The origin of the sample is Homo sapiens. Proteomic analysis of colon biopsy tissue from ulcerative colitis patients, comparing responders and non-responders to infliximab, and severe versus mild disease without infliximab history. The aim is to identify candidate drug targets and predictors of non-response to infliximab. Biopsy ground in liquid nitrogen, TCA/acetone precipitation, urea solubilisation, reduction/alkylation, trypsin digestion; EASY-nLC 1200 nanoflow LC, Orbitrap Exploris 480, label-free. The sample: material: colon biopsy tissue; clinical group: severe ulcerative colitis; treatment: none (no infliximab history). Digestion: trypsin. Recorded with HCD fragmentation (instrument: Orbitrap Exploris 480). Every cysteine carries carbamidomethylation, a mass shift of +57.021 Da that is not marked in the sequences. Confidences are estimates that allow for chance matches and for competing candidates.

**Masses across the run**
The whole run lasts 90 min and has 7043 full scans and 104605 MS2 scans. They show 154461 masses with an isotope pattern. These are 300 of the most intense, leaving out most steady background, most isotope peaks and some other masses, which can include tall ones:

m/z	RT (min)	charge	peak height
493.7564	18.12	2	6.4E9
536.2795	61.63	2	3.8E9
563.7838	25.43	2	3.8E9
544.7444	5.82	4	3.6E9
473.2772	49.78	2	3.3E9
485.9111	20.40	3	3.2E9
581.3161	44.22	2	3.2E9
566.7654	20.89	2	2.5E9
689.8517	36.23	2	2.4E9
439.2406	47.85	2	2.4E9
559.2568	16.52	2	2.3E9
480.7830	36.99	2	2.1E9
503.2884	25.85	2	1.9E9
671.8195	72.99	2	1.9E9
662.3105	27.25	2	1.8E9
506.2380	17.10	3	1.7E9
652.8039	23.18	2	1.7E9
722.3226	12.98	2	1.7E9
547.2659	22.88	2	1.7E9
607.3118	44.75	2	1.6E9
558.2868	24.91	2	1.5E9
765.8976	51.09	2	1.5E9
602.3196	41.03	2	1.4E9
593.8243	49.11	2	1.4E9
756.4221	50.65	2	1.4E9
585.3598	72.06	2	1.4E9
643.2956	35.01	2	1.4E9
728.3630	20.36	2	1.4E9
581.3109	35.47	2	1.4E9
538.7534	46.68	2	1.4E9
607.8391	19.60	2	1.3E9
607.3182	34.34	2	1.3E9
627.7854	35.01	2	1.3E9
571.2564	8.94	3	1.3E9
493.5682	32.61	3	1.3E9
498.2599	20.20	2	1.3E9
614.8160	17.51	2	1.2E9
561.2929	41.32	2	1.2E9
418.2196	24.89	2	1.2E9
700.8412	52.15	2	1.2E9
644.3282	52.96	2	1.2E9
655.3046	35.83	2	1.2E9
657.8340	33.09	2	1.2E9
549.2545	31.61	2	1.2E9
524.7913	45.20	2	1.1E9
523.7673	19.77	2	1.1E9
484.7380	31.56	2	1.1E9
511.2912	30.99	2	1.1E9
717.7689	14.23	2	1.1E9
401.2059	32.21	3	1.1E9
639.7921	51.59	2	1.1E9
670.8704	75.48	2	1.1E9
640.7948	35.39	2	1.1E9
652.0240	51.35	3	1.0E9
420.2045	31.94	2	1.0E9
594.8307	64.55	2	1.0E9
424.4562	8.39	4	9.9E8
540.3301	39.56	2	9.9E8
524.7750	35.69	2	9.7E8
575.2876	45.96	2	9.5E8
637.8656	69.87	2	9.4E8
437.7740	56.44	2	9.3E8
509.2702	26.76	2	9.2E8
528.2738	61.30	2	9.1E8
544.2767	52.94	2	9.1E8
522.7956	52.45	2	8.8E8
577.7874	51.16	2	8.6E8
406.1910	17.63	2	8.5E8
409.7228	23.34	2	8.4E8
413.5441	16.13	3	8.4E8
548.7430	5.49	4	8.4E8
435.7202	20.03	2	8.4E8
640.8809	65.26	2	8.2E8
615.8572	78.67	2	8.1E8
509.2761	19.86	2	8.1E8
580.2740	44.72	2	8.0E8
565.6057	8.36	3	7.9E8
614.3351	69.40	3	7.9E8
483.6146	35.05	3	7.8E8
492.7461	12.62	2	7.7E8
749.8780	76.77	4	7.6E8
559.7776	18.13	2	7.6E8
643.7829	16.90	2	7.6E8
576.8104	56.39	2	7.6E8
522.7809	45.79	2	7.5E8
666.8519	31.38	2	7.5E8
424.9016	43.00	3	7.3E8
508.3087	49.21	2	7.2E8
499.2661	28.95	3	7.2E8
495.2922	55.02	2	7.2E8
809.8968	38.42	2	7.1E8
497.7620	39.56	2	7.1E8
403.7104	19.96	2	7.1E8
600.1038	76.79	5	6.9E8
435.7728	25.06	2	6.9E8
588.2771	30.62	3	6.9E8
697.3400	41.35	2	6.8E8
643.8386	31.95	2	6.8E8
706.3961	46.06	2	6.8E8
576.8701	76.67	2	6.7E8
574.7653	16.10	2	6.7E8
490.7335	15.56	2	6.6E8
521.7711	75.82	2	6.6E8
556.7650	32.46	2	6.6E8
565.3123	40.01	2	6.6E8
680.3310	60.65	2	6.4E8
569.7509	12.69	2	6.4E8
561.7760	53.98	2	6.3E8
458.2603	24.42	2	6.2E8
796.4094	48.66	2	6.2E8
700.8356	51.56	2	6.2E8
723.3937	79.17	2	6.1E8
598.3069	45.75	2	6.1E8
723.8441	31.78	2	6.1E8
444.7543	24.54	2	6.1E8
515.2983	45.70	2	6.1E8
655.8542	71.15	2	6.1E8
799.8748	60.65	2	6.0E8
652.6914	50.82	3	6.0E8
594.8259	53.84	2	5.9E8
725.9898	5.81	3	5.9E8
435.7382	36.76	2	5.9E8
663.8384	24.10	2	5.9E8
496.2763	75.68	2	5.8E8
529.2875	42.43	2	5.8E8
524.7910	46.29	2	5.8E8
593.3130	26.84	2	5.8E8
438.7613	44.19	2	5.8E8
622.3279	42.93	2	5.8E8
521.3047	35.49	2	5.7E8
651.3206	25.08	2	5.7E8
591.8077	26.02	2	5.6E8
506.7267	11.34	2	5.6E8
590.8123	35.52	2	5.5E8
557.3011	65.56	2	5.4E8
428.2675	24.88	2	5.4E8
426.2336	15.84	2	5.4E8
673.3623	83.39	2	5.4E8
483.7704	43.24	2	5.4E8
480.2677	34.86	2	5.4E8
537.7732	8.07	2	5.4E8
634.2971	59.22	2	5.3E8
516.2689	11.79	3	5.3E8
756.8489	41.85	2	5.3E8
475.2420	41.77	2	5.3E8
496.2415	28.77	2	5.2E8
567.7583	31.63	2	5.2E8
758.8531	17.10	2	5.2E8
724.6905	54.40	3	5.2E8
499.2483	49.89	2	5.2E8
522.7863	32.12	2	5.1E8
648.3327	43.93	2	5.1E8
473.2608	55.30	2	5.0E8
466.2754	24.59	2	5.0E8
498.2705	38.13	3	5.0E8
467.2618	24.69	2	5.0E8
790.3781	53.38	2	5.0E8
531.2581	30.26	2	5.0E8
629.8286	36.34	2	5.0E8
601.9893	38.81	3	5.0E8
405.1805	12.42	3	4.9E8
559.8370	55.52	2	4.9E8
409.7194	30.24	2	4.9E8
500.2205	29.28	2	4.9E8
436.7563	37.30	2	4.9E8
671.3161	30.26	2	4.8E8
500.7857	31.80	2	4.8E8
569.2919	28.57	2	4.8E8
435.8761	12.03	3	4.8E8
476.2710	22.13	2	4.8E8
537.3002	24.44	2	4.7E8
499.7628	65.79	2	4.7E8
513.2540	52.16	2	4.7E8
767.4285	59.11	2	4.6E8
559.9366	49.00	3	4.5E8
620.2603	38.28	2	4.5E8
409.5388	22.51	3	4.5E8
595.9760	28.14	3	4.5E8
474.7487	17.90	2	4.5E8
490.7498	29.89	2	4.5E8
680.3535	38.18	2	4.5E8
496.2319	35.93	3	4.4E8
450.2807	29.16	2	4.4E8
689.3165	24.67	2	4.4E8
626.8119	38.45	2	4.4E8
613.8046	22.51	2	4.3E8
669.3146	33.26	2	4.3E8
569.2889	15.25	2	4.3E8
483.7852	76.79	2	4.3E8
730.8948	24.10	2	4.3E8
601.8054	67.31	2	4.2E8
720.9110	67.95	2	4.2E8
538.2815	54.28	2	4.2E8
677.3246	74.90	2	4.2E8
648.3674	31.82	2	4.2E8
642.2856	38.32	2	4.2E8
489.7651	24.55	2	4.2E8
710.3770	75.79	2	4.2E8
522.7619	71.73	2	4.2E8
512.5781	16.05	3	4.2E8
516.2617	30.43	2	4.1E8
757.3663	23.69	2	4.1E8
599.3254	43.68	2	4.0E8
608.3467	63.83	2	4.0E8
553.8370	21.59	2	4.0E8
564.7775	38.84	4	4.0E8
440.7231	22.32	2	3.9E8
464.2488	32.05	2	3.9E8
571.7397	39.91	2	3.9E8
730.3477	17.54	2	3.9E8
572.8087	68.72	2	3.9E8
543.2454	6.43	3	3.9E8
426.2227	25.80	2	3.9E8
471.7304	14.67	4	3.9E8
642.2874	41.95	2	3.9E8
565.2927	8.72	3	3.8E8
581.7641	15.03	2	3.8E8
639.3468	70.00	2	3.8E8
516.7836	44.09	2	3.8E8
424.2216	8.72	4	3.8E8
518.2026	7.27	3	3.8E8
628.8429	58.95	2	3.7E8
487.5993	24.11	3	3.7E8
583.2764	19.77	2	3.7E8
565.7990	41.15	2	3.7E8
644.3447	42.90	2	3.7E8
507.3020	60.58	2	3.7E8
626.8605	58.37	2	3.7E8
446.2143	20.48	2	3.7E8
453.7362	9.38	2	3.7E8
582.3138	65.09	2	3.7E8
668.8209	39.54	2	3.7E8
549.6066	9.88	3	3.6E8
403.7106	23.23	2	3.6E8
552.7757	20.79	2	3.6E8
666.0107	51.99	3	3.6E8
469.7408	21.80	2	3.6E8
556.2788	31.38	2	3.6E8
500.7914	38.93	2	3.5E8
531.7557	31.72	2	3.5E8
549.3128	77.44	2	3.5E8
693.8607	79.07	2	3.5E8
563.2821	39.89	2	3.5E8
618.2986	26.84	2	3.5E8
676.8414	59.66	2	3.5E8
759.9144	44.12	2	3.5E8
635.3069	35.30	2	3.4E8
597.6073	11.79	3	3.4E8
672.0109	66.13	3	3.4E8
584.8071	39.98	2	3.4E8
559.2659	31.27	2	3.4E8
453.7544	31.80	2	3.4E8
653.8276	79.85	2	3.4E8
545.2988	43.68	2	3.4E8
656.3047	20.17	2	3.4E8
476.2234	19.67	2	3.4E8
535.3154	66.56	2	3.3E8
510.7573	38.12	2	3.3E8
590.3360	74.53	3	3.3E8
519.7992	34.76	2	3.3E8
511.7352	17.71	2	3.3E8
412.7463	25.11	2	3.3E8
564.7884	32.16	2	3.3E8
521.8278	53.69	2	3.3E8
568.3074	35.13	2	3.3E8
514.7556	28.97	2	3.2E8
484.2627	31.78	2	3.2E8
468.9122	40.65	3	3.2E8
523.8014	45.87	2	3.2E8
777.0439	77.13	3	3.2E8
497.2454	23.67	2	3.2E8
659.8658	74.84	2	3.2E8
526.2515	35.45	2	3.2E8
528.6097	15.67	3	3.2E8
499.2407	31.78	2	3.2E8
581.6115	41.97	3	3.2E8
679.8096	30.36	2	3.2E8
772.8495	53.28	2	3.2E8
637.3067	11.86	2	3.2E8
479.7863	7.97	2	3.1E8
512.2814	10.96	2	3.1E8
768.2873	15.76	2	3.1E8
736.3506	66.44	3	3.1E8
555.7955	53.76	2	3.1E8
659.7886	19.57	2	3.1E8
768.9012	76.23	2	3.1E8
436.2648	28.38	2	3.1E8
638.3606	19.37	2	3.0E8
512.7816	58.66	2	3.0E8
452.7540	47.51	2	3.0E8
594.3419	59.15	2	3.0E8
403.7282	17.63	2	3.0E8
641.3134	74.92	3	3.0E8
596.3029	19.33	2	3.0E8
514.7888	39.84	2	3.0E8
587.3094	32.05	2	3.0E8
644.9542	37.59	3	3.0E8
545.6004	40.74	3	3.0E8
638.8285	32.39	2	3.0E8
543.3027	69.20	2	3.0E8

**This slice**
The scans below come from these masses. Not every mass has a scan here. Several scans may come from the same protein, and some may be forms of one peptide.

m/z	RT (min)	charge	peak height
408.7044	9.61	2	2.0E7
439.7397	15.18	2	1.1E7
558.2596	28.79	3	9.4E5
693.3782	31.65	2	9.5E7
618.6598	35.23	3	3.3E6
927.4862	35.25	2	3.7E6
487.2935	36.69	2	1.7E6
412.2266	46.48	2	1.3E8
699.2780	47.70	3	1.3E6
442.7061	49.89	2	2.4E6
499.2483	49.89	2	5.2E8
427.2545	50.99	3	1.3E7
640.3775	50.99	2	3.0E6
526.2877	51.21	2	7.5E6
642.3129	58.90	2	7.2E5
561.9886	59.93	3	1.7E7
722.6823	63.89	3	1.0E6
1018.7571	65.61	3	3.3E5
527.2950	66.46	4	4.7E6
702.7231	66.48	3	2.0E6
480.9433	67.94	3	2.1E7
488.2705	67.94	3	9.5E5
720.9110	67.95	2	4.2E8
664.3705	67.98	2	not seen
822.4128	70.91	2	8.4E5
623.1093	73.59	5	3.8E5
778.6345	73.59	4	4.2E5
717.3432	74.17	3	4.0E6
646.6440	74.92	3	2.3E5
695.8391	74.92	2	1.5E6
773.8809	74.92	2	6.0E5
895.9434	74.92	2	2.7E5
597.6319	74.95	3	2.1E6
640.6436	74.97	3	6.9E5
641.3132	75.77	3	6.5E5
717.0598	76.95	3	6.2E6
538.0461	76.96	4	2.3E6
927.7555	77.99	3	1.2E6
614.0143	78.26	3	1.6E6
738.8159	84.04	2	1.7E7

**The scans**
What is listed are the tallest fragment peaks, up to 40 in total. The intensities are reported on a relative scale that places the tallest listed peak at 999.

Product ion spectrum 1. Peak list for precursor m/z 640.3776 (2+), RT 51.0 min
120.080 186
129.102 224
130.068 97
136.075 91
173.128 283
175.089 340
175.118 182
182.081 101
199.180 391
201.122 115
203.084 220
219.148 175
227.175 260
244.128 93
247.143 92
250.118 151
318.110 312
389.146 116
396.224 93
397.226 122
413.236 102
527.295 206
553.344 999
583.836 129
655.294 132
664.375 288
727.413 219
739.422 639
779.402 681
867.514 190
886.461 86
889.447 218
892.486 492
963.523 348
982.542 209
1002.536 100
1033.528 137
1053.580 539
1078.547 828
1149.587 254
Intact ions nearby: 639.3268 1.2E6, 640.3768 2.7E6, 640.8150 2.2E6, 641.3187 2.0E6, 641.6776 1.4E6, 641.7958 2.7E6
Peak labels: y1+ +R at 175.12, y5+ at 553.34, y6+ +W at 739.42, y7+ +K at 867.51, y8+ +D at 982.54, y9+ +A at 1053.58, y9++ at 527.30, y10++ +I at 583.84, b2+ +LI at 227.18, b4+ +AD at 413.24, b6+ +KW at 727.41, a2+ at 199.18
Candidate: LIADKWPALPR [confident]

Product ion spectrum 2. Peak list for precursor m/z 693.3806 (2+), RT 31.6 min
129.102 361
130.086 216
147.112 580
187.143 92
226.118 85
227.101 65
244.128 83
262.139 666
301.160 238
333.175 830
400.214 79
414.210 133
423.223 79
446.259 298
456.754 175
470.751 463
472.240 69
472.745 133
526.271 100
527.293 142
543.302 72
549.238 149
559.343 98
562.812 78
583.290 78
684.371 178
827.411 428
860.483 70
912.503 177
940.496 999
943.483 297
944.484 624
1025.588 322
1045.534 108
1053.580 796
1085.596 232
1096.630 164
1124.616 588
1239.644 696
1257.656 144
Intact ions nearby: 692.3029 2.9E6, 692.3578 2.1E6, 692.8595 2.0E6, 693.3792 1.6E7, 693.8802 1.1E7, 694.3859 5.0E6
Peak labels: y1+ +K at 147.11, y2+ +D at 262.14, y3+ +A at 333.18, y4+ +I at 446.26, y5+ +L at 559.34, y8+ +GPF at 860.48, y10+ +PQ at 1085.60, y10++ at 543.30, b3+ +GSR at 301.16, b5+ +PQ at 526.27, b6+ +G at 583.29, b8+ +PF at 827.41, b8++ at 414.21, b9+ +L at 940.50, b9++ at 470.75, b10+ +I at 1053.58, b10++ at 527.29, b11+ +A at 1124.62, b11++ at 562.81, b12+ +D at 1239.64, y1-H2O+ at 129.10, y1-NH3+ at 130.09, y2-H2O+ at 244.13, a9+ at 912.50, a10+ at 1025.59, precursor-H2O++ at 684.37, PQ internal at 226.12
Candidate: GSRPQGPFLIADK [confident]

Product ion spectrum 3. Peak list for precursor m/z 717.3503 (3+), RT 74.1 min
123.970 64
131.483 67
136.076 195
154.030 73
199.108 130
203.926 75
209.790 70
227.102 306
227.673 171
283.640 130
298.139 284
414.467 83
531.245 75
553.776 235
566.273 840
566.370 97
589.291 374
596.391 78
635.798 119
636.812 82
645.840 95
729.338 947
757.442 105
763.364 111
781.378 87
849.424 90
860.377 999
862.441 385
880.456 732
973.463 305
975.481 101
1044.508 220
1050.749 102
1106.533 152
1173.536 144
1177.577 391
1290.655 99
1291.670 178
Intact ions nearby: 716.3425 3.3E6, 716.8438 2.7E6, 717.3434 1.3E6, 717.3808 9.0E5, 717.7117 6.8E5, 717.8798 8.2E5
Peak labels: y4+ at 566.27, y4++ at 283.64, y5+ +Y at 729.34, y6+ +M at 860.38, y7+ +L at 973.46, y8+ +A at 1044.51, y9+ +E at 1173.54, y10++ +P at 635.80, b8+ at 781.38, b9+ +V at 880.46, b11+ +PE at 1106.53, b11++ at 553.78, b12+ +A at 1177.58, b12++ at 589.29, b13+ +L at 1290.66, b13++ at 645.84, b8-H2O+ at 763.36, b9-H2O+ at 862.44, PE-CO internal at 199.11, PE internal at 227.10, PEA internal at 298.14, immonium Y at 136.08
Candidate: ALGLDHSSVPEALMYPMYR [probable]

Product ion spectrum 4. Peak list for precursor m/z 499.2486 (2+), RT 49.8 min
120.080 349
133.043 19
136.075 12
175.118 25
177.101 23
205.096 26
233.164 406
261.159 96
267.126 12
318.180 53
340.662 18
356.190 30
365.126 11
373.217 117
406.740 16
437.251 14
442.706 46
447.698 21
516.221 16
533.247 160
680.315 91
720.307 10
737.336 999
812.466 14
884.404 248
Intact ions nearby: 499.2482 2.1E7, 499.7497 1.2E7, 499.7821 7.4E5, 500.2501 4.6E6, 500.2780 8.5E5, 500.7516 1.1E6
Peak labels: y1+ +R at 175.12, y3+ +PT at 373.22, y4+ +C at 533.25, y4++ at 267.13, y5+ +F at 680.32, y5++ at 340.66, y6+ +G at 737.34, y7+ +F at 884.40, y7++ at 442.71, b2+ +LF at 261.16, b3+ +G at 318.18, y3-NH3+ at 356.19, y4-NH3+ at 516.22, y6-NH3+ at 720.31, a2+ at 233.16, FG-CO internal at 177.10, FG internal at 205.10, GFC internal at 365.13, immonium F at 120.08, immonium C(cam) at 133.04
Candidate: LFGFCPTR [confident]

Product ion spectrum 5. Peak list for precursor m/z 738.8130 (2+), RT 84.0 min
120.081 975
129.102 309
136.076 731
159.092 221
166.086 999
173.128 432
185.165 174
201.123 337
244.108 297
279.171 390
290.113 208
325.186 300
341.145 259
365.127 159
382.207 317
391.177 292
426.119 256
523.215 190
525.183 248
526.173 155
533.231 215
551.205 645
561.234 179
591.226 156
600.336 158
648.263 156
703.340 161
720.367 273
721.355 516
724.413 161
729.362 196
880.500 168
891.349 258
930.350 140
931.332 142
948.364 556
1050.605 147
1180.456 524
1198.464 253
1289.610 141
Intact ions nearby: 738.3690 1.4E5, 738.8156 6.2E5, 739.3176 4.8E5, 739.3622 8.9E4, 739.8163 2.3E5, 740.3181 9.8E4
Peak labels: y1+ +F at 166.09, y2+ +L at 279.17, b2+ +WG at 244.11, b3+ +F at 391.18, b4+ +C at 551.21, b5+ +P at 648.26, b7+ +DQ at 891.35, b8+ +G at 948.36, b10+ +YS at 1198.46, b8-H2O+ at 930.35, b8-NH3+ at 931.33, b10-H2O+ at 1180.46, a4+ at 523.22, SL-CO internal at 173.13, SL internal at 201.12, PDQ internal at 341.15, GFC internal at 365.13, PDQGY internal at 561.23, immonium F at 120.08, immonium Y at 136.08, immonium W at 159.09
Candidate: WGFCPDQGYSLF [confident]

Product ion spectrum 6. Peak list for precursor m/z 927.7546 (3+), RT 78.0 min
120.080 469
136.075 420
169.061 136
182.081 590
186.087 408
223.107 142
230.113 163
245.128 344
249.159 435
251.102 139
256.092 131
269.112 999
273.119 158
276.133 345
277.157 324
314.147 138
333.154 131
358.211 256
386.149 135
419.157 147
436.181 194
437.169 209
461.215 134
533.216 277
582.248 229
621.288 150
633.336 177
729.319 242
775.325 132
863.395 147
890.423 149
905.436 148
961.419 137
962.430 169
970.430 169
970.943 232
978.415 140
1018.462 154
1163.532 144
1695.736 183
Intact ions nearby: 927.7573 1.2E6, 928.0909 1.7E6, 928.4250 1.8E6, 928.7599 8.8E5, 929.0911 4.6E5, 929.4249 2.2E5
Peak labels: y1+ +Y at 182.08, y2+ +S at 269.11, y5+ +QGQ at 582.25, y6+ +F at 729.32, b2+ +LY at 277.16, b5+ +TQD at 621.29, b8+ +GNA at 863.40, b9+ +D at 978.42, b11+ +GK at 1163.53, b15+ at 1695.74, b17++ +PF at 970.43, y2-H2O+ at 251.10, y4-H2O+ at 436.18, y4-NH3+ at 437.17, b7-NH3+ at 775.33, b17-H2O++ at 961.42, b18-NH3++ at 1018.46, a2+ at 249.16, NA internal at 186.09, TQ internal at 230.11, FP internal at 245.13, GQS internal at 273.12, QF internal at 276.13, QGQ internal at 314.15, FQG internal at 333.15, PFI internal at 358.21, PCQ internal at 386.15, FQGQ internal at 461.22, PCQF internal at 533.22, PFIFQ internal at 633.34, immonium F at 120.08, immonium Y at 136.08
Candidate: LYTQDGNADGKPCQFPFIFQGQSY [probable]

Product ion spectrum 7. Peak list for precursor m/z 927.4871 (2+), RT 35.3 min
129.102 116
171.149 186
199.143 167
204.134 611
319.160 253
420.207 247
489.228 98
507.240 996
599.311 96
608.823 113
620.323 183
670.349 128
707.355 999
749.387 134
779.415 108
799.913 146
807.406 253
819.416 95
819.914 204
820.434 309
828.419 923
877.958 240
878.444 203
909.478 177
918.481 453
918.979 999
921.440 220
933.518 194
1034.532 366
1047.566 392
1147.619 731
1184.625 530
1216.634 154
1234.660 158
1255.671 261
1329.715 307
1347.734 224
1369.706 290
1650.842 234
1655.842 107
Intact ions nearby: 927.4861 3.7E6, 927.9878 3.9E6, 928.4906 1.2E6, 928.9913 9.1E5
Peak labels: y2+ +GK at 204.13, y3+ +D at 319.16, y4+ +T at 420.21, y5+ +S at 507.24, y6+ +I at 620.32, y7+ +S at 707.36, y8+ +I at 820.43, y9+ +L at 933.52, y10+ +N at 1047.57, y11+ +H at 1184.63, y12+ +A at 1255.67, y13+ +N at 1369.71, y14++ +Q at 749.39, y15++ +T at 799.91, y16+ +G at 1655.84, y16++ at 828.42, y17++ +V at 877.96, b2+ +VV at 199.14, b6+ at 599.31, b7+ +A at 670.35, b8+ +H at 807.41, b9+ +N at 921.44, b10+ +L at 1034.53, b11+ +I at 1147.62, b12+ +S at 1234.66, b13+ +I at 1347.73, b16+ +STD at 1650.84, y1-H2O+ at 129.10, y5-H2O+ at 489.23, y16-H2O++ at 819.42, y16-NH3++ at 819.91, b12-H2O+ at 1216.63, b12-H2O++ at 608.82, b13-H2O+ at 1329.72, a2+ at 171.15, a8+ at 779.42, precursor-H2O++ at 918.48, precursor-NH3++ at 918.98
Candidate: VVGTQNAHNLISISTDGK [confident]

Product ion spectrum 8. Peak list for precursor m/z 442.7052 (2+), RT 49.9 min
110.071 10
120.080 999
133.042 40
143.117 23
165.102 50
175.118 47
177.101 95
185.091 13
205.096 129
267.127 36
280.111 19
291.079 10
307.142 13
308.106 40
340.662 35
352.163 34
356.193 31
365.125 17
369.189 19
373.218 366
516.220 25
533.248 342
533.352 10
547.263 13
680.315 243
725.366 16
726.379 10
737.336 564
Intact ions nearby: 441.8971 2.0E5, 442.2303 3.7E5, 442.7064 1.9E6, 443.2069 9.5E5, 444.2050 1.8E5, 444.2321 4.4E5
Compared with scan 4, the neutral mass is about 113.09 Da lighter. The two peak together, so the shorter may have broken off the longer in the ion source. The peaks in common include scan 4's y1+, y3+, y4+, y4++, y5+, y5++ and y6+. Moved by the same mass: scan 4's b3+ to 205.10 (b2+ here).
Peak labels: y1+ +R at 175.12, y3+ +PT at 373.22, y4+ +C at 533.25, y4++ at 267.13, y5+ +F at 680.32, y5++ at 340.66, y6+ +G at 737.34, b2+ +FG at 205.10, b3+ +F at 352.16, y3-NH3+ at 356.19, y4-NH3+ at 516.22, a2+ at 177.10, FC-CO internal at 280.11, FC internal at 308.11, GFC internal at 365.13, immonium F at 120.08, immonium C(cam) at 133.04
Candidate: FGFCPTR [confident]

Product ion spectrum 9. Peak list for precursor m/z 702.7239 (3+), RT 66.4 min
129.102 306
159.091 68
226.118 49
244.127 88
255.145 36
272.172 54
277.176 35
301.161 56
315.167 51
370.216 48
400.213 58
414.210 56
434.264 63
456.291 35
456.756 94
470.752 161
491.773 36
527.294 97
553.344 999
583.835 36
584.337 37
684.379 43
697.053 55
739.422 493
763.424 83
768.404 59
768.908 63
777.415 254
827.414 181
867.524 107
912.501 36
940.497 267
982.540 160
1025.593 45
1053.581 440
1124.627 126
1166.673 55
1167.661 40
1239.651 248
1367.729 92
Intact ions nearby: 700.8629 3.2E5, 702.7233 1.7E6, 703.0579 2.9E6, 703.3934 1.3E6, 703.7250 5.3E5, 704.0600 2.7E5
Against scan 2, the neutral mass is about 720.40 Da heavier. The peaks in common include scan 2's b8+, b8++, b9+, b9++, b10+, b10++, b11+ and b12+. Moved by the same mass: scan 2's y1+ to 867.52 (y7+ here), y2+ to 982.54 (y8+ here), y4+ to 1166.67 (y10+ here).
Peak labels: y2+ +PR at 272.17, y4+ +AL at 456.29, y5+ +P at 553.34, y5++ at 277.18, y6+ +W at 739.42, y6++ at 370.22, y7+ +K at 867.52, y7++ at 434.26, y8+ +D at 982.54, y8++ at 491.77, y10+ +IA at 1166.67, y10++ at 583.84, b3+ +GSR at 301.16, b8+ at 827.41, b8++ at 414.21, b9+ +L at 940.50, b9++ at 470.75, b10+ +I at 1053.58, b10++ at 527.29, b11+ +A at 1124.63, b12+ +D at 1239.65, b13+ +K at 1367.73, b13++ at 684.38, b14++ +W at 777.42, y2-NH3+ at 255.15, b14-H2O++ at 768.40, b14-NH3++ at 768.91, a9+ at 912.50, a10+ at 1025.59, precursor-NH3+++ at 697.05, PQ internal at 226.12, DK internal at 244.13, ADK internal at 315.17, immonium W at 159.09, y10++ 13C at 584.34
Candidate: GSRPQGPFLIADKWPALPR [confident]

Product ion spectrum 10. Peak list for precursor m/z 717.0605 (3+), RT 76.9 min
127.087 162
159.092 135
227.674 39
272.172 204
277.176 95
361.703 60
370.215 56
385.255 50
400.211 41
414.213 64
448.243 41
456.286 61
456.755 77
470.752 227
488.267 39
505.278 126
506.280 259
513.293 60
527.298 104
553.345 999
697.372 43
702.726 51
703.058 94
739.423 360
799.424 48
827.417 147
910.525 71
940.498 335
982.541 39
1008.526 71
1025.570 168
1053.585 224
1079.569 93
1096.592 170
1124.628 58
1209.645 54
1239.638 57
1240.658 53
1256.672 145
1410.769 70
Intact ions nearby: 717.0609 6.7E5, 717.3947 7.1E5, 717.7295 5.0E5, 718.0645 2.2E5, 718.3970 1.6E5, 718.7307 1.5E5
Against scan 9, this peptide measures about 43.01 Da heavier. The peaks in common include that scan's b11+, b12+, y2+, y4+, y5+, y5++, y6+ and y6++. Shifted by that mass: scan 9's b13+ to 1410.77, y7+ to 910.53, y8+ to 1025.57.
Peak labels: y2+ +PR at 272.17, y3+ +L at 385.26, y4+ +A at 456.29, y5+ +P at 553.35, y5++ at 277.18, y6+ +W at 739.42, y6++ at 370.22, y7+ +K(+43.01) at 910.53, y8+ +D at 1025.57, y9+ +A at 1096.59, b8+ at 827.42, b8++ at 414.21, b9+ +L at 940.50, b9++ at 470.75, b10+ +I at 1053.59, b10++ at 527.30, b11+ +A at 1124.63, b12+ +D at 1239.64, b13+ +K(+43.01) at 1410.77, y6-NH3++ at 361.70, y8-NH3+ at 1008.53, y9-NH3+ at 1079.57, b13-NH3++ at 697.37, a8+ at 799.42, immonium W at 159.09
Candidate: GSRPQGPFLIADK(+43.01)WPALPR [probable]

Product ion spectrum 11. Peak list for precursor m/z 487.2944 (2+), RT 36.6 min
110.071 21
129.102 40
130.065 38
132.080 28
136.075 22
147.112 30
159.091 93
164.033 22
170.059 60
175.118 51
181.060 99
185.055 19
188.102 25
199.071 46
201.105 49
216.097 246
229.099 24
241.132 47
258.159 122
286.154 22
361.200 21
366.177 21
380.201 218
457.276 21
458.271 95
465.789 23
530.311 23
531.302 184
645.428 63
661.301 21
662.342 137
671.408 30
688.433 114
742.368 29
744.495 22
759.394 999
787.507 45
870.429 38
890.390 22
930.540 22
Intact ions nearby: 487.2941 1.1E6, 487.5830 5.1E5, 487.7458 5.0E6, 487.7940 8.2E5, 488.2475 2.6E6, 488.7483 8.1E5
Peak labels: y1+ +K at 147.11, y6+ at 688.43, y7+ +V at 787.51, b2+ +WV at 286.15, y1-H2O+ at 129.10, y6-NH3+ at 671.41, a2+ at 258.16, immonium W at 159.09
Candidate: WVAK(+43.01)SLVK [unlikely]

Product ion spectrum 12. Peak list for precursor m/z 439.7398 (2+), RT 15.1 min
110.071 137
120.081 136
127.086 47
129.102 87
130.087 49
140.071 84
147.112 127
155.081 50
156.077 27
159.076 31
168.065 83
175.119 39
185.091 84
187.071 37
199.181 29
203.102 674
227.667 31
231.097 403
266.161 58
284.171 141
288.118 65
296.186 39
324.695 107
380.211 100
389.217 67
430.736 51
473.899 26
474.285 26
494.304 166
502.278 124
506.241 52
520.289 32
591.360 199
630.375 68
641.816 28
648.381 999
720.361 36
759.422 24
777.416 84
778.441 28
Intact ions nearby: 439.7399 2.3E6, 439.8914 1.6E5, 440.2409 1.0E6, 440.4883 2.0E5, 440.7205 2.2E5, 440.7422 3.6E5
Peak labels: y1+ +K at 147.11, y2+ +H at 284.17, y4+ +PL at 494.30, y5+ +P at 591.36, y5++ at 296.19, y6+ +G at 648.38, y6++ at 324.70, y7+ +E at 777.42, y7++ at 389.22, b2+ +TE at 231.10, b3+ +G at 288.12, y1-H2O+ at 129.10, y1-NH3+ at 130.09, y2-H2O+ at 266.16, y7-H2O++ at 380.21, a2+ at 203.10, precursor-H2O++ at 430.74, GP-CO internal at 127.09, GP internal at 155.08, EG-CO internal at 159.08, EG internal at 187.07, immonium H at 110.07
Candidate: TEGPPLHK [confident]

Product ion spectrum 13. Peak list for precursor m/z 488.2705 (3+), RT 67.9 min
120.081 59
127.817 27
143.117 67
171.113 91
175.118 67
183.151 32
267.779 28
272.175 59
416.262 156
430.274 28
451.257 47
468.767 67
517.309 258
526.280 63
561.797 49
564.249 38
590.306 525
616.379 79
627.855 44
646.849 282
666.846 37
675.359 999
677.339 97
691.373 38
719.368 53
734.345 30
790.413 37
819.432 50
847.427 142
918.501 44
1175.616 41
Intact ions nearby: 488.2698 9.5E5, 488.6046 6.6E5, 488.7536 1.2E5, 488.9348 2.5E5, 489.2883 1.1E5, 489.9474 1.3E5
Peak labels: y1+ +R at 175.12, y4+ +GAL at 416.26, y5+ +T at 517.31, y6+ +V at 616.38, y10++ at 526.28, y11++ +A at 561.80, y12++ +G at 590.31, y13++ +L at 646.85, y14++ +G at 675.36, b2+ +LG at 171.11, b8+ at 719.37, b9+ +Q at 847.43, y14-NH3++ at 666.85, a2+ at 143.12, a8+ at 691.37, a9+ at 819.43
Candidate: LGLGADVAQVTGALR and a sodium ion in place of a proton (+21.982 Da), position not fixed by the fragments [probable]

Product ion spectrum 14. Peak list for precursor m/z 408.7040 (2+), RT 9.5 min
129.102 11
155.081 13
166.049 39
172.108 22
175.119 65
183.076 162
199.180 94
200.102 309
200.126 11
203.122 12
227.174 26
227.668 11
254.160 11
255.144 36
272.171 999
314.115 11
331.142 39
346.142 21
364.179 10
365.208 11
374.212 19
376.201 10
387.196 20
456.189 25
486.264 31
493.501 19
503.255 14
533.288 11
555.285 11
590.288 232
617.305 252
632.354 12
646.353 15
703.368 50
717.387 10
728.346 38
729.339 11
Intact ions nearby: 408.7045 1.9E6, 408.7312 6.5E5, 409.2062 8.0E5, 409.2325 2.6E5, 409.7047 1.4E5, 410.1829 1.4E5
Peak labels: y1+ +R at 175.12, y2+ +P at 272.17, y3+ +D at 387.20, y4+ +V at 486.26, y5+ +M at 617.31, b2+ +AQ at 200.10, b3+ +M at 331.14, y2-H2O+ at 254.16, y2-NH3+ at 255.14, y6-H2O++ at 364.18, b2-NH3+ at 183.08, b3-NH3+ at 314.12, a2+ at 172.11, MVD internal at 346.14
Candidate: AQMVDPR [confident]

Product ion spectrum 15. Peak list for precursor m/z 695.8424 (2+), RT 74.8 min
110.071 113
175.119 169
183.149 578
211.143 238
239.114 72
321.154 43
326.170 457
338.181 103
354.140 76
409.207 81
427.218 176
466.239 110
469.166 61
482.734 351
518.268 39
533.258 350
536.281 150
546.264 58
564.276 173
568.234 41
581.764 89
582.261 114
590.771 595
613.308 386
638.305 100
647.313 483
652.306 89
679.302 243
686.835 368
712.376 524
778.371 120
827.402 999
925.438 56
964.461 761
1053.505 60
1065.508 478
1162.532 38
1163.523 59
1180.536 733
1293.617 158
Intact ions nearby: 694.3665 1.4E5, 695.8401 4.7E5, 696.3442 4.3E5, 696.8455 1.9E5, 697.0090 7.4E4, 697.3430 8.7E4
Peak labels: y1+ +R at 175.12, y2+ +Y at 338.18, y3+ +Q at 466.24, y4+ +F at 613.31, y5+ +V at 712.38, y6+ +D at 827.40, y7+ +H at 964.46, y7++ at 482.73, y8+ +T at 1065.51, y8++ at 533.26, y9+ +D at 1180.54, y9++ at 590.77, y10+ +L at 1293.62, y10++ at 647.31, b2+ +PL at 211.14, b3+ +D at 326.17, b4+ +T at 427.22, b5+ +H at 564.28, b6+ +D at 679.30, b7+ +V at 778.37, b8+ +F at 925.44, b9+ +Q at 1053.51, y2-NH3+ at 321.15, y9-H2O+ at 1162.53, y9-H2O++ at 581.76, y9-NH3++ at 582.26, y10-H2O++ at 638.31, b4-H2O+ at 409.21, b5-H2O+ at 546.26, a2+ at 183.15, a5+ at 536.28, precursor-H2O++ at 686.84, TH internal at 239.11, DTH internal at 354.14, DTHD internal at 469.17, immonium H at 110.07
Candidate: PLDTHDVFQYR [confident]

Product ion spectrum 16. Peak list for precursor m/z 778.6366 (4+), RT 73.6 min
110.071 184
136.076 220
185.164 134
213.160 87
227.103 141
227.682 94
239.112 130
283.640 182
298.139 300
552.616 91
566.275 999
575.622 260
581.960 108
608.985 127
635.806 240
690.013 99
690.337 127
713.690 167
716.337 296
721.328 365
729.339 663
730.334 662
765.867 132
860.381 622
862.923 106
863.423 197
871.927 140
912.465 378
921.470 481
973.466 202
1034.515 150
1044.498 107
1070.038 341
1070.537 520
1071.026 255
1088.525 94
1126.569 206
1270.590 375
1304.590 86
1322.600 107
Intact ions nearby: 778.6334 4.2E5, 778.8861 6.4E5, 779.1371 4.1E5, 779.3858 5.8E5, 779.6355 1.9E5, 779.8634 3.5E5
Against scan 3, this peptide measures about 961.49 Da heavier. Recurring here: scan 3's y4+, y4++, y5+, y6+, y7+, y8+ and y10++. Moved by the same mass, divided by the ion's charge: scan 3's b11++ to 1034.52 (b20++ here), b12++ to 1070.04 (b21++ here), b13++ to 1126.57 (b22++ here).
Peak labels: y4+ at 566.28, y4++ at 283.64, y5+ +Y at 729.34, y6+ +M at 860.38, y7+ +L at 973.47, y8+ +A at 1044.50, y10+ +PE at 1270.59, y10++ at 635.81, b2+ +LV at 213.16, b16+++ at 552.62, b17++ +S at 871.93, b18++ +V at 921.47, b20++ +PE at 1034.52, b20+++ at 690.01, b21++ +A at 1070.04, b21+++ at 713.69, b22++ +L at 1126.57, b17-H2O++ at 862.92, b18-H2O++ at 912.47, a2+ at 185.16, PE internal at 227.10, PEA internal at 298.14, immonium H at 110.07, immonium Y at 136.08, b17-H2O++ 13C at 863.42, b21++ 13C at 1070.54
Candidate: LVAAHEFGHALGLDHSSVPEALMYPMYR [probable]

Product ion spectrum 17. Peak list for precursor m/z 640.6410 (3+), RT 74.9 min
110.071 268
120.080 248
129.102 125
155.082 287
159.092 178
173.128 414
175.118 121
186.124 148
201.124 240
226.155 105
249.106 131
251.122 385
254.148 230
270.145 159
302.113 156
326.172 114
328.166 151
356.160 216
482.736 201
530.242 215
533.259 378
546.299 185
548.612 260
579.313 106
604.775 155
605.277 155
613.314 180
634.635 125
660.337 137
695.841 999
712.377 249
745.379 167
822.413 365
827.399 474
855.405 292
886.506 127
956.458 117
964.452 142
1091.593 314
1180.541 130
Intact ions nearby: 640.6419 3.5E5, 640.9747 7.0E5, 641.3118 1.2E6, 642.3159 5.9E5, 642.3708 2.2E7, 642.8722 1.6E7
Peak labels: none
Candidate: no confident match

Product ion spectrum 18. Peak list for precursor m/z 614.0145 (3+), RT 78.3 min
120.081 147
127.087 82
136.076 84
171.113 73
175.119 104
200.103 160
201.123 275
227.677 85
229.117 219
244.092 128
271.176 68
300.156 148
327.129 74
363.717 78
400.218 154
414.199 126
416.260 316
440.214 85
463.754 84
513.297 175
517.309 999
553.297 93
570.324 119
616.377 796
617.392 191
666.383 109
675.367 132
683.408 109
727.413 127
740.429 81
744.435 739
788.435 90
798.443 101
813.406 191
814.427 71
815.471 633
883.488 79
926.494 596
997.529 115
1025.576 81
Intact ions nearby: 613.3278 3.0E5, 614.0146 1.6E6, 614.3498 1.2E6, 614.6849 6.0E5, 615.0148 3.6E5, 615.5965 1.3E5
Compared with scan 13, this peptide measures about 377.23 Da heavier. The peaks in common include scan 13's y1+, y4+, y5+ and y6+.
Peak labels: y1+ +R at 175.12, y4+ +GAL at 416.26, y5+ +T at 517.31, y6+ +V at 616.38, y7+ +Q at 744.44, y8+ +A at 815.47, b2+ +LD at 229.12, b3+ +K(+43.01) at 400.22, b5+ +LG at 570.32, b6+ +L at 683.41, b7+ +G at 740.43, b9+ +AD at 926.49, b9++ at 463.75, y2-NH3+ at 271.18, y7-NH3+ at 727.41, y7-H2O++ at 363.72, y8-NH3+ at 798.44, b5-NH3+ at 553.30, b6-NH3+ at 666.38, a2+ at 201.12, LG internal at 171.11, AQ internal at 200.10, GAD internal at 244.09, DVAQ internal at 414.20
Candidate: LDK(+43.01)LGLGADVAQVTGALR [likely]; or (+43.01)-LDKLGLGADVAQVTGALR [unlikely]
Localization is not certain.

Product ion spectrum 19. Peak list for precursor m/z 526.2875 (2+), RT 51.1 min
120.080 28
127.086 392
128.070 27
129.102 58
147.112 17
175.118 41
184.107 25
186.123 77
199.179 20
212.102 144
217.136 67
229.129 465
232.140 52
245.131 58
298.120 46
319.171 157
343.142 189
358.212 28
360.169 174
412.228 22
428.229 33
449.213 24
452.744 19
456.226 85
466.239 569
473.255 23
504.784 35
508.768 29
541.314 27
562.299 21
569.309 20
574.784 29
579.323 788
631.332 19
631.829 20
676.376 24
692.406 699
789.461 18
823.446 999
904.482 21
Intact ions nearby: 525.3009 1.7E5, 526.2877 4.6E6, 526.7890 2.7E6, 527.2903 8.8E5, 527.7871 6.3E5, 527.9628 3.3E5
Peak labels: y1+ +R at 175.12, y2+ +G at 232.14, y3+ +S at 319.17, y4+ +F at 466.24, y5+ +L at 579.32, y6+ +L at 692.41, y7+ +M at 823.45, y7++ at 412.23, b2+ +GK(+43.01) at 229.13, b3+ +M at 360.17, b4+ +L at 473.26, y4-NH3+ at 449.21, y5-NH3+ at 562.30, b2-NH3+ at 212.10, b3-NH3+ at 343.14, b4-NH3+ at 456.23, b5-NH3+ at 569.31, ML-CO internal at 217.14, ML internal at 245.13, MLL internal at 358.21, immonium F at 120.08
Candidate: GK(+43.01)MLLFSGR [probable]

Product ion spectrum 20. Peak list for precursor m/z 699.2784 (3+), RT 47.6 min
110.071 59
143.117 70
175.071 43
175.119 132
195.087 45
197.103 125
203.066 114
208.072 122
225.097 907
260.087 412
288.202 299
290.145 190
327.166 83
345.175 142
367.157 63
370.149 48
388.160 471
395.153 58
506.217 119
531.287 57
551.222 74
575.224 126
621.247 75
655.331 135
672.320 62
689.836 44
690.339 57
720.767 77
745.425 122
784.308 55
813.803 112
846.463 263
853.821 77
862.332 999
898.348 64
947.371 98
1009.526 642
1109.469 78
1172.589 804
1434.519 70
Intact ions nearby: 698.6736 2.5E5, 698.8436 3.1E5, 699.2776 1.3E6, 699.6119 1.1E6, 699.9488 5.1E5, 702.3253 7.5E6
Peak labels: none
Candidate: unknown

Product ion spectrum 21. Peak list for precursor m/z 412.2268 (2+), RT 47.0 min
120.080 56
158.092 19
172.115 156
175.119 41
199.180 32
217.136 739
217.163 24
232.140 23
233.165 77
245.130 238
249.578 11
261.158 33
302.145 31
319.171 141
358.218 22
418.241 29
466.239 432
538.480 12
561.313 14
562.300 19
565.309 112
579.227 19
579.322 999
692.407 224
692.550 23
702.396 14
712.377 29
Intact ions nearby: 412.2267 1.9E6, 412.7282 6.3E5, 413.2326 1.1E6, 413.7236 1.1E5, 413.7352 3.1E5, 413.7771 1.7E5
Compared with scan 19, the neutral mass is about 228.12 Da lighter. The peaks in common include scan 19's y1+, y2+, y3+, y4+, y5+ and y6+. Shifted by that mass: scan 19's b4+ to 245.13 (b2+ here).
Peak labels: y1+ +R at 175.12, y2+ +G at 232.14, y3+ +S at 319.17, y4+ +F at 466.24, y5+ +L at 579.32, y6+ +L at 692.41, b2+ +ML at 245.13, b3+ +L at 358.22, y1-NH3+ at 158.09, y3-NH3+ at 302.15, y5-H2O+ at 561.31, y5-NH3+ at 562.30, a2+ at 217.14, LF-CO internal at 233.17, LF internal at 261.16, immonium F at 120.08
Candidate: MLLFSGR [confident]

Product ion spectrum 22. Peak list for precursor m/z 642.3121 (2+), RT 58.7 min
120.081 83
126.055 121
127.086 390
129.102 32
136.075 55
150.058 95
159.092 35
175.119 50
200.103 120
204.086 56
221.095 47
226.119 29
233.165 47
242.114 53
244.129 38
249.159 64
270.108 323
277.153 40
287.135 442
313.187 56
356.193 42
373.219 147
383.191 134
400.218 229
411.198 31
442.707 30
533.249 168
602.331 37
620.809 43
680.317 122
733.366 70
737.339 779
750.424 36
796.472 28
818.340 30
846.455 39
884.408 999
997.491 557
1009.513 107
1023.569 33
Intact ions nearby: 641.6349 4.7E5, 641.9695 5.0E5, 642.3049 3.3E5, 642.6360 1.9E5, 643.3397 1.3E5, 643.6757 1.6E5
Compared with scan 4, this peptide measures about 286.13 Da heavier. Recurring here: that scan's y1+, y3+, y4+, y5+, y6+, y7+ and y7++.
Peak labels: y1+ +R at 175.12, y3+ +PT at 373.22, y4+ +C at 533.25, y5+ +F at 680.32, y6+ +G at 737.34, y7+ +F at 884.41, y7++ at 442.71, y8+ +L at 997.49, b2+ +DK(+43.01) at 287.14, b3+ +L at 400.22, y3-NH3+ at 356.19, b2-NH3+ at 270.11, b3-NH3+ at 383.19, b6-H2O+ at 733.37, immonium F at 120.08
Candidate: DK(+43.01)LFGFCPTR [probable]

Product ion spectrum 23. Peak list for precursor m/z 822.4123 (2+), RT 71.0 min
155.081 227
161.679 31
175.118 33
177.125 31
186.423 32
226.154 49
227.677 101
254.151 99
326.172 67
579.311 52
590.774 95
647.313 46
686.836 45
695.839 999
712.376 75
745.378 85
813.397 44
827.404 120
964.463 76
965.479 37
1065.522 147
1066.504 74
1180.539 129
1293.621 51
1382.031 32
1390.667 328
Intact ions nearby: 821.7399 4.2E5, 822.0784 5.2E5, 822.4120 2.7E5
Against scan 15, this peptide measures about 253.14 Da heavier. The peaks in common include that scan's y5+, y6+, y7+, y8+, y9+, y9++, y10+ and y10++. Moved by the same mass: that scan's b3+ to 579.31 (b6+ here).
Peak labels: y1+ +R at 175.12, y5+ at 712.38, y6+ +D at 827.40, y7+ +H at 964.46, y8+ +T at 1065.52, y9+ +D at 1180.54, y9++ at 590.77, y10+ +L at 1293.62, y10++ at 647.31, y11+ +P at 1390.67, y11++ at 695.84, y12++ +V at 745.38, b2+ +PG at 155.08, b3+ +V at 254.15, b6+ +PLD at 579.31, y11-H2O++ at 686.84, a3+ at 226.15, precursor-H2O++ at 813.40, PLD internal at 326.17
Candidate: PGVPLDTHDVFQYR [confident]

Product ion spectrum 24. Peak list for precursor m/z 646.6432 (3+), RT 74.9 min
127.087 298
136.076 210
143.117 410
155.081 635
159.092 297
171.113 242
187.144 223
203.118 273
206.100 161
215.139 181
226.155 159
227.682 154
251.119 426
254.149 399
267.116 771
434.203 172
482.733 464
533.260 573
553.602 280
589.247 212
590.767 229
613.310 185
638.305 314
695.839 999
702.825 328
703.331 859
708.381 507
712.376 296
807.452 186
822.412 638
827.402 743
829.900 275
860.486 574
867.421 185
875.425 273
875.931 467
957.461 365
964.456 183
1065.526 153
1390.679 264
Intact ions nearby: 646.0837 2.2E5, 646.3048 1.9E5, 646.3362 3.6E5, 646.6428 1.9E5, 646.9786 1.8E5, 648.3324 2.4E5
Compared with scan 23, this peptide measures about 294.10 Da heavier. Shared peaks include that scan's y5+, y6+, y7+, y8+, y9++, y11+ and y11++.
Peak labels: y4+ at 613.31, y5+ +V at 712.38, y6+ +D at 827.40, y7+ +H at 964.46, y7++ at 482.73, y8+ +T at 1065.53, y8++ at 533.26, y9++ +D at 590.77, y11+ +PL at 1390.68, y11++ at 695.84, y14++ +PGV at 822.41, y10-H2O++ at 638.31, a2+ at 267.12, PG-CO internal at 127.09, PG internal at 155.08, PGV internal at 254.15, immonium Y at 136.08
Candidate: M(+15.99)FPGVPLDTHDVFQYR [confident]

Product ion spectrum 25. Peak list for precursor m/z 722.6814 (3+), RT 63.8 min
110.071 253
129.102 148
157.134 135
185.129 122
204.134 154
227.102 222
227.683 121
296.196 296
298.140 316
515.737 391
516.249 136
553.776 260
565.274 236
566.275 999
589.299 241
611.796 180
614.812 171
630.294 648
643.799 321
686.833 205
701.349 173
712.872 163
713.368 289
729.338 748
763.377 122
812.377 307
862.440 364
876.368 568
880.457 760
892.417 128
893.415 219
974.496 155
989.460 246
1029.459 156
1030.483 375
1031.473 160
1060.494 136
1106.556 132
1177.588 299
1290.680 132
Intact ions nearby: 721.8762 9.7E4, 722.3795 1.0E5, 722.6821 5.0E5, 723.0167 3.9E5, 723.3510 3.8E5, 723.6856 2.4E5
Relative to scan 3, the neutral mass is about 15.99 Da heavier. Recurring here: scan 3's b9+, b11+, b11++, b12+, b12++, b13+, y4+ and y5+. Moved by the same mass, divided by the ion's charge: that scan's y6+ to 876.37, y7+ to 989.46, y8+ to 1060.49, y10++ to 643.80.
Peak labels: y4+ at 566.28, y5+ +Y at 729.34, y6+ +M(+15.99) at 876.37, y7+ +L at 989.46, y8+ +A at 1060.49, y10++ +PE at 643.80, b2+ +AL at 185.13, b9+ at 880.46, b11+ +PE at 1106.56, b11++ at 553.78, b12+ +A at 1177.59, b12++ at 589.30, b13+ +L at 1290.68, y6-CH4SO+ at 812.38, b8-H2O+ at 763.38, b9-H2O+ at 862.44, a2+ at 157.13, precursor-CH4SO+++ at 701.35, PE internal at 227.10, PEA internal at 298.14, immonium H at 110.07
Candidate: ALGLDHSSVPEALM(+15.99)YPMYR [probable]

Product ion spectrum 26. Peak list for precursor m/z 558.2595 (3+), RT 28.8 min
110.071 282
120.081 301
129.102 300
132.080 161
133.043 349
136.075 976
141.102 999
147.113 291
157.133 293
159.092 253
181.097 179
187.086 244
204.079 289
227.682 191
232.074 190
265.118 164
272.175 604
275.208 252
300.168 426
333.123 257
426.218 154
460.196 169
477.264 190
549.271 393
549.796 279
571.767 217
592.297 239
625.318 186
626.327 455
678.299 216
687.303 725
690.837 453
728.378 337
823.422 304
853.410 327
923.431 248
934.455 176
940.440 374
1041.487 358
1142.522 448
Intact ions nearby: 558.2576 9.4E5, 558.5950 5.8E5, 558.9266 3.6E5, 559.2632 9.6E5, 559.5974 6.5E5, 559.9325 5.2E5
Peak labels: y1+ +K at 147.11, y2+ +K at 275.21, y4+ +SD at 477.26, y5+ +D at 592.30, y7+ +NF at 853.41, y8+ +S at 940.44, y9+ +T at 1041.49, y10+ +T at 1142.52, y10++ at 571.77, y12++ +CA at 687.30, b2+ +LW at 300.17, b3+ +C at 460.20, y1-H2O+ at 129.10, y12-H2O++ at 678.30, a2+ at 272.18, CA-CO internal at 204.08, CA internal at 232.07, CAT internal at 333.12, immonium F at 120.08, immonium C(cam) at 133.04, immonium W at 159.09
Candidate: LWCATTSNFDSDKK [confident]

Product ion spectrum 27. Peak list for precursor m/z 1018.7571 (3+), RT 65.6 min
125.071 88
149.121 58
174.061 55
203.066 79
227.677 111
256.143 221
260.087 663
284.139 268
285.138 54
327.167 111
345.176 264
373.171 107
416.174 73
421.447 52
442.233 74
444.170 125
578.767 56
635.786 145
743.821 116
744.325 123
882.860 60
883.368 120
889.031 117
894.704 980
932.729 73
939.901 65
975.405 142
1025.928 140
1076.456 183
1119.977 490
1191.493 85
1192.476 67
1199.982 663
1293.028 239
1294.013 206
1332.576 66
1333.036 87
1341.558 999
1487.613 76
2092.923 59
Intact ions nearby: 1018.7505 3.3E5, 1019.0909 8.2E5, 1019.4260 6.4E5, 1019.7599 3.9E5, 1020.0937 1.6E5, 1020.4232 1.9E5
Peak labels: y10++ at 635.79, y12++ +TD at 743.82, y14++ +YD at 882.86, y15++ +N at 939.90, y16++ +A at 975.41, y17++ +T at 1025.93, y18++ +T at 1076.46, y19++ +S at 1119.98, y20++ +C at 1199.98, y21++ +W at 1293.03, y22++ +P at 1341.56, b2+ +SD at 203.07, b3+ +G at 260.09, b4+ +L at 373.17, y22-NH3++ at 1333.04, a4+ at 345.18, PW-CO internal at 256.14, PW internal at 284.14, PWC internal at 444.17, y12++ 13C at 744.33, y14++ 13C at 883.37
Candidate: SDGLPWCSTTANYDTDDRFGFCPSER [confident]

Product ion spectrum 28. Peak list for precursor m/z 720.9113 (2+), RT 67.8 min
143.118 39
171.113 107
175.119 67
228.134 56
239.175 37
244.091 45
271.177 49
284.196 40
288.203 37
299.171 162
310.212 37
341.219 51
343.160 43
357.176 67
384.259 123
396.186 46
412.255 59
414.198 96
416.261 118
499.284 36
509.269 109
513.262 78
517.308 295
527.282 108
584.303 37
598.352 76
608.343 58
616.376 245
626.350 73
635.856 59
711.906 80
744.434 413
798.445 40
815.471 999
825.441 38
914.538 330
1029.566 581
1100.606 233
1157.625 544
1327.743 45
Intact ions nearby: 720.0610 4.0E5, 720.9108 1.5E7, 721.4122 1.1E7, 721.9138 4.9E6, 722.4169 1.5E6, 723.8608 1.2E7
Against scan 13, the neutral mass is about 21.98 Da lighter. Shared peaks include that scan's b2+, y1+, y4+, y5+ and y6+. Shifted by that mass, divided by the ion's charge: scan 13's b9+ to 825.44, y13++ to 635.86.
Peak labels: y1+ +R at 175.12, y2+ +L at 288.20, y4+ +GA at 416.26, y5+ +T at 517.31, y6+ +V at 616.38, y7+ +Q at 744.43, y8+ +A at 815.47, y9+ +V at 914.54, y10+ +D at 1029.57, y11+ +A at 1100.61, y12+ +G at 1157.63, y13++ +L at 635.86, b2+ +LG at 171.11, b3+ +L at 284.20, b4+ +G at 341.22, b5+ +A at 412.26, b6+ +D at 527.28, b7+ +V at 626.35, b9+ +AQ at 825.44, y2-NH3+ at 271.18, y8-NH3+ at 798.45, b6-H2O+ at 509.27, b7-H2O+ at 608.34, a2+ at 143.12, a5+ at 384.26, a6+ at 499.28, a7+ at 598.35, precursor-H2O++ at 711.91, QV internal at 228.13, GAD internal at 244.09, VAQ internal at 299.17, GADV internal at 343.16, LGAD internal at 357.18, DVAQ internal at 414.20
Candidate: LGLGADVAQVTGALR [confident]

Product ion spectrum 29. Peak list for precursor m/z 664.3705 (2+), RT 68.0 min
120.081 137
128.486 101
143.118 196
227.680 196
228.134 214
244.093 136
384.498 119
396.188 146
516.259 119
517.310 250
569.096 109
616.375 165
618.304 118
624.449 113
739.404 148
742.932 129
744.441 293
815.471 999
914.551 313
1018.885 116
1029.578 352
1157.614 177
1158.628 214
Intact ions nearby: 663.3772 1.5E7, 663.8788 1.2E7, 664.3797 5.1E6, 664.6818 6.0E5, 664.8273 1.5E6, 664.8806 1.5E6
Compared with scan 28, the neutral mass is about 113.08 Da lighter. The peaks in common include that scan's y5+, y6+, y7+, y8+, y9+, y10+ and y12+. Moved by the same mass: scan 28's b4+ to 228.13 (b3+ here).
Peak labels: y5+ at 517.31, y6+ +V at 616.38, y7+ +Q at 744.44, y8+ +A at 815.47, y9+ +V at 914.55, y10+ +D at 1029.58, y12+ +GA at 1157.61, b3+ +GLG at 228.13, b5-H2O+ at 396.19, a2+ at 143.12, GAD internal at 244.09
Candidate: GLGADVAQVTGALR [confident]

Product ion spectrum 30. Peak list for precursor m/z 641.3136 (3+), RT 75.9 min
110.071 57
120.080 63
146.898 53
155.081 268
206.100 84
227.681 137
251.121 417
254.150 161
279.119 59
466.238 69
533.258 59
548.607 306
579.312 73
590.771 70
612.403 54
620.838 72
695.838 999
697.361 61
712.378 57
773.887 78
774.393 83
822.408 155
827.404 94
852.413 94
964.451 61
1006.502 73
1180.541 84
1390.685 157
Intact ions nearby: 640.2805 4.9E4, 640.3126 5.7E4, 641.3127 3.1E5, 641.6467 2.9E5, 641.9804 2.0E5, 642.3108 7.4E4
Compared with scan 24, the neutral mass is about 15.99 Da lighter. Shared peaks include scan 24's y5+, y6+, y7+, y8++, y9++, y11+, y11++ and y14++.
Peak labels: y3+ +QYR at 466.24, y5+ +VF at 712.38, y6+ +D at 827.40, y7+ +H at 964.45, y8++ +T at 533.26, y9+ +D at 1180.54, y9++ at 590.77, y11+ +PL at 1390.69, y11++ at 695.84, y13++ +GV at 773.89, y14++ +P at 822.41, y14+++ at 548.61, b2+ +MF at 279.12, a2+ at 251.12, PG internal at 155.08, PGV internal at 254.15, PGVPLD internal at 579.31, immonium H at 110.07, immonium F at 120.08, y13++ 13C at 774.39
Candidate: MFPGVPLDTHDVFQYR [confident]

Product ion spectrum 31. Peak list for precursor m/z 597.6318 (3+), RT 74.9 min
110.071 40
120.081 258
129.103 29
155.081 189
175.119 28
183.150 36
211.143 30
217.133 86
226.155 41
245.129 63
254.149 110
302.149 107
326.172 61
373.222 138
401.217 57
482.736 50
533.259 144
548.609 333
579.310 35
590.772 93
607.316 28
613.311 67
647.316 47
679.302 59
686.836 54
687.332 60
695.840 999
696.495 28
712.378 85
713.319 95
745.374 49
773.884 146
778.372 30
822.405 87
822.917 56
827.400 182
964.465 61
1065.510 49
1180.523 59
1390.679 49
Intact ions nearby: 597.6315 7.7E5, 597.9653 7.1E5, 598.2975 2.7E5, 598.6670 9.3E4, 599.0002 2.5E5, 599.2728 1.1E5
Compared with scan 30, the neutral mass is about 131.05 Da lighter. The peaks in common include that scan's y7+, y8++, y9++, y11+, y11++, y13++, y14++ and y14+++.
Peak labels: y1+ +R at 175.12, y4+ +FQY at 613.31, y5+ +V at 712.38, y6+ +D at 827.40, y7+ +H at 964.47, y7++ at 482.74, y8+ +T at 1065.51, y8++ at 533.26, y9++ +D at 590.77, y10++ +L at 647.32, y11+ +P at 1390.68, y11++ at 695.84, y12++ +V at 745.37, y13++ +G at 773.88, y14++ +P at 822.41, y14+++ at 548.61, b2+ +FP at 245.13, b3+ +G at 302.15, b4+ +V at 401.22, y11-H2O++ at 686.84, y11-NH3++ at 687.33, a2+ at 217.13, a4+ at 373.22, PG internal at 155.08, PL-CO internal at 183.15, PL internal at 211.14, PGV internal at 254.15, PLD internal at 326.17, PGVPLD internal at 579.31, PLDTHD internal at 679.30, immonium H at 110.07, immonium F at 120.08
Candidate: FPGVPLDTHDVFQYR [confident]

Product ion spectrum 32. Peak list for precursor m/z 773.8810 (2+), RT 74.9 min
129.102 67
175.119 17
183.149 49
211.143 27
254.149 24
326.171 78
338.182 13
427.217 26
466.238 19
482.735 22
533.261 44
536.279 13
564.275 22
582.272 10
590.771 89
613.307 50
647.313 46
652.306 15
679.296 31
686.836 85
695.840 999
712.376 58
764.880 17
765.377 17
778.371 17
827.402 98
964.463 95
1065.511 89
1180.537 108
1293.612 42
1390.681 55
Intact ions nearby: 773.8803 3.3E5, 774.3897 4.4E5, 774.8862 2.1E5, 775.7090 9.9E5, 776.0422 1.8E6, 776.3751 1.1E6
Against scan 23, this peptide measures about 97.06 Da lighter. Shared peaks include scan 23's y7+, y8+, y9+, y9++, y10+, y10++, y11+ and y11++.
Peak labels: y1+ +R at 175.12, y2+ +Y at 338.18, y3+ +Q at 466.24, y4+ +F at 613.31, y5+ +V at 712.38, y6+ +D at 827.40, y7+ +H at 964.46, y7++ at 482.74, y8+ +T at 1065.51, y8++ at 533.26, y9+ +D at 1180.54, y9++ at 590.77, y10+ +L at 1293.61, y10++ at 647.31, y11+ +P at 1390.68, y11++ at 695.84, b3+ +GVP at 254.15, b12++ at 686.84, a2+ at 129.10, precursor-H2O++ at 764.88, precursor-NH3++ at 765.38, PL-CO internal at 183.15, PL internal at 211.14, PLD internal at 326.17, PLDT internal at 427.22, PLDTH internal at 564.28
Candidate: GVPLDTHDVFQYR [confident]

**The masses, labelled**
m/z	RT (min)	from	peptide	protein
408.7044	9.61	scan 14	AQMVDPR	MMP9
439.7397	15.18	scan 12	TEGPPLHK	MMP9
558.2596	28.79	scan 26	LWCATTSNFDSDKK	MMP9
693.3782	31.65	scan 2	GSRPQGPFLIADK	MMP9
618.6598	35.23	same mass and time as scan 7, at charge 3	VVGTQNAHNLISISTDGK	DYNC1I2
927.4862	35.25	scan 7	VVGTQNAHNLISISTDGK	DYNC1I2
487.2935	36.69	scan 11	WVAK(+43.01)SLVK (only a guess)	MAT2A (or a close relative), if the peptide is right
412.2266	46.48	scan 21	MLLFSGR	MMP9
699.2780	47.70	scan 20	unlabelled	-
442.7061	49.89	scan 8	FGFCPTR	MMP9
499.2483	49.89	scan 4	LFGFCPTR	MMP9
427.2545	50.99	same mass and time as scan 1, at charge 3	LIADKWPALPR	MMP9
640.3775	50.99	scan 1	LIADKWPALPR	MMP9
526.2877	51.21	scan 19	GK(+43.01)MLLFSGR	MMP9
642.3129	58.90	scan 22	DK(+43.01)LFGFCPTR	MMP9
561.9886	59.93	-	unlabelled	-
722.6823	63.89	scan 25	ALGLDHSSVPEALM(+15.99)YPMYR	MMP9
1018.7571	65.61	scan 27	SDGLPWCSTTANYDTDDRFGFCPSER	MMP9
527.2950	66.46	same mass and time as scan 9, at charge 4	GSRPQGPFLIADKWPALPR	MMP9
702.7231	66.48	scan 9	GSRPQGPFLIADKWPALPR	MMP9
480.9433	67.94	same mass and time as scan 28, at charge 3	LGLGADVAQVTGALR	MMP9
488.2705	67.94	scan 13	LGLGADVAQVTGALR and a sodium ion in place of a proton (+21.982 Da), position not fixed by the fragments	MMP9
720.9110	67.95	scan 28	LGLGADVAQVTGALR	MMP9
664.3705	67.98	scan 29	GLGADVAQVTGALR	MMP9
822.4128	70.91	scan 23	PGVPLDTHDVFQYR	MMP9
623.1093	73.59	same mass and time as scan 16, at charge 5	LVAAHEFGHALGLDHSSVPEALMYPMYR	MMP9
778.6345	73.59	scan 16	LVAAHEFGHALGLDHSSVPEALMYPMYR	MMP9
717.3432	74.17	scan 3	ALGLDHSSVPEALMYPMYR	MMP9
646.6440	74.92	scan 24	M(+15.99)FPGVPLDTHDVFQYR	MMP9
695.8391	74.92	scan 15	PLDTHDVFQYR	MMP9
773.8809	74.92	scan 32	GVPLDTHDVFQYR	MMP9
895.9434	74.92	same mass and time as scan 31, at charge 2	FPGVPLDTHDVFQYR	MMP9
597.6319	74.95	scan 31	FPGVPLDTHDVFQYR	MMP9
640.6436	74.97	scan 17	unlabelled	-
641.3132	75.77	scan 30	MFPGVPLDTHDVFQYR	MMP9
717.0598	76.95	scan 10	GSRPQGPFLIADK(+43.01)WPALPR	MMP9
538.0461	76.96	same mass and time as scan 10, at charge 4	GSRPQGPFLIADK(+43.01)WPALPR	MMP9
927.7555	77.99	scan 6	LYTQDGNADGKPCQFPFIFQGQSY	MMP9
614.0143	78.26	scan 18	LDK(+43.01)LGLGADVAQVTGALR (site uncertain)	MMP9
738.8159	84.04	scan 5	WGFCPDQGYSLF	MMP9 (or a close relative)

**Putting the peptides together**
- Scans 1, 2, 3, 4, 5, 6, 8, 9, 10, 12, 13, 14, 15, 16, 18, 19, 21, 22, 23, 24, 25, 26, 27, 28, 29, 30, 31 and 32: 24 peptides of Matrix metalloproteinase-9 (MMP9, P14780). These scans cover residues 250-299, 323-332, 371-424, 426-433, 547-565, 601-618, 622-630, 639-645 and 653-668 of its 707 residues. 1 of the peptides could also come from a close relative.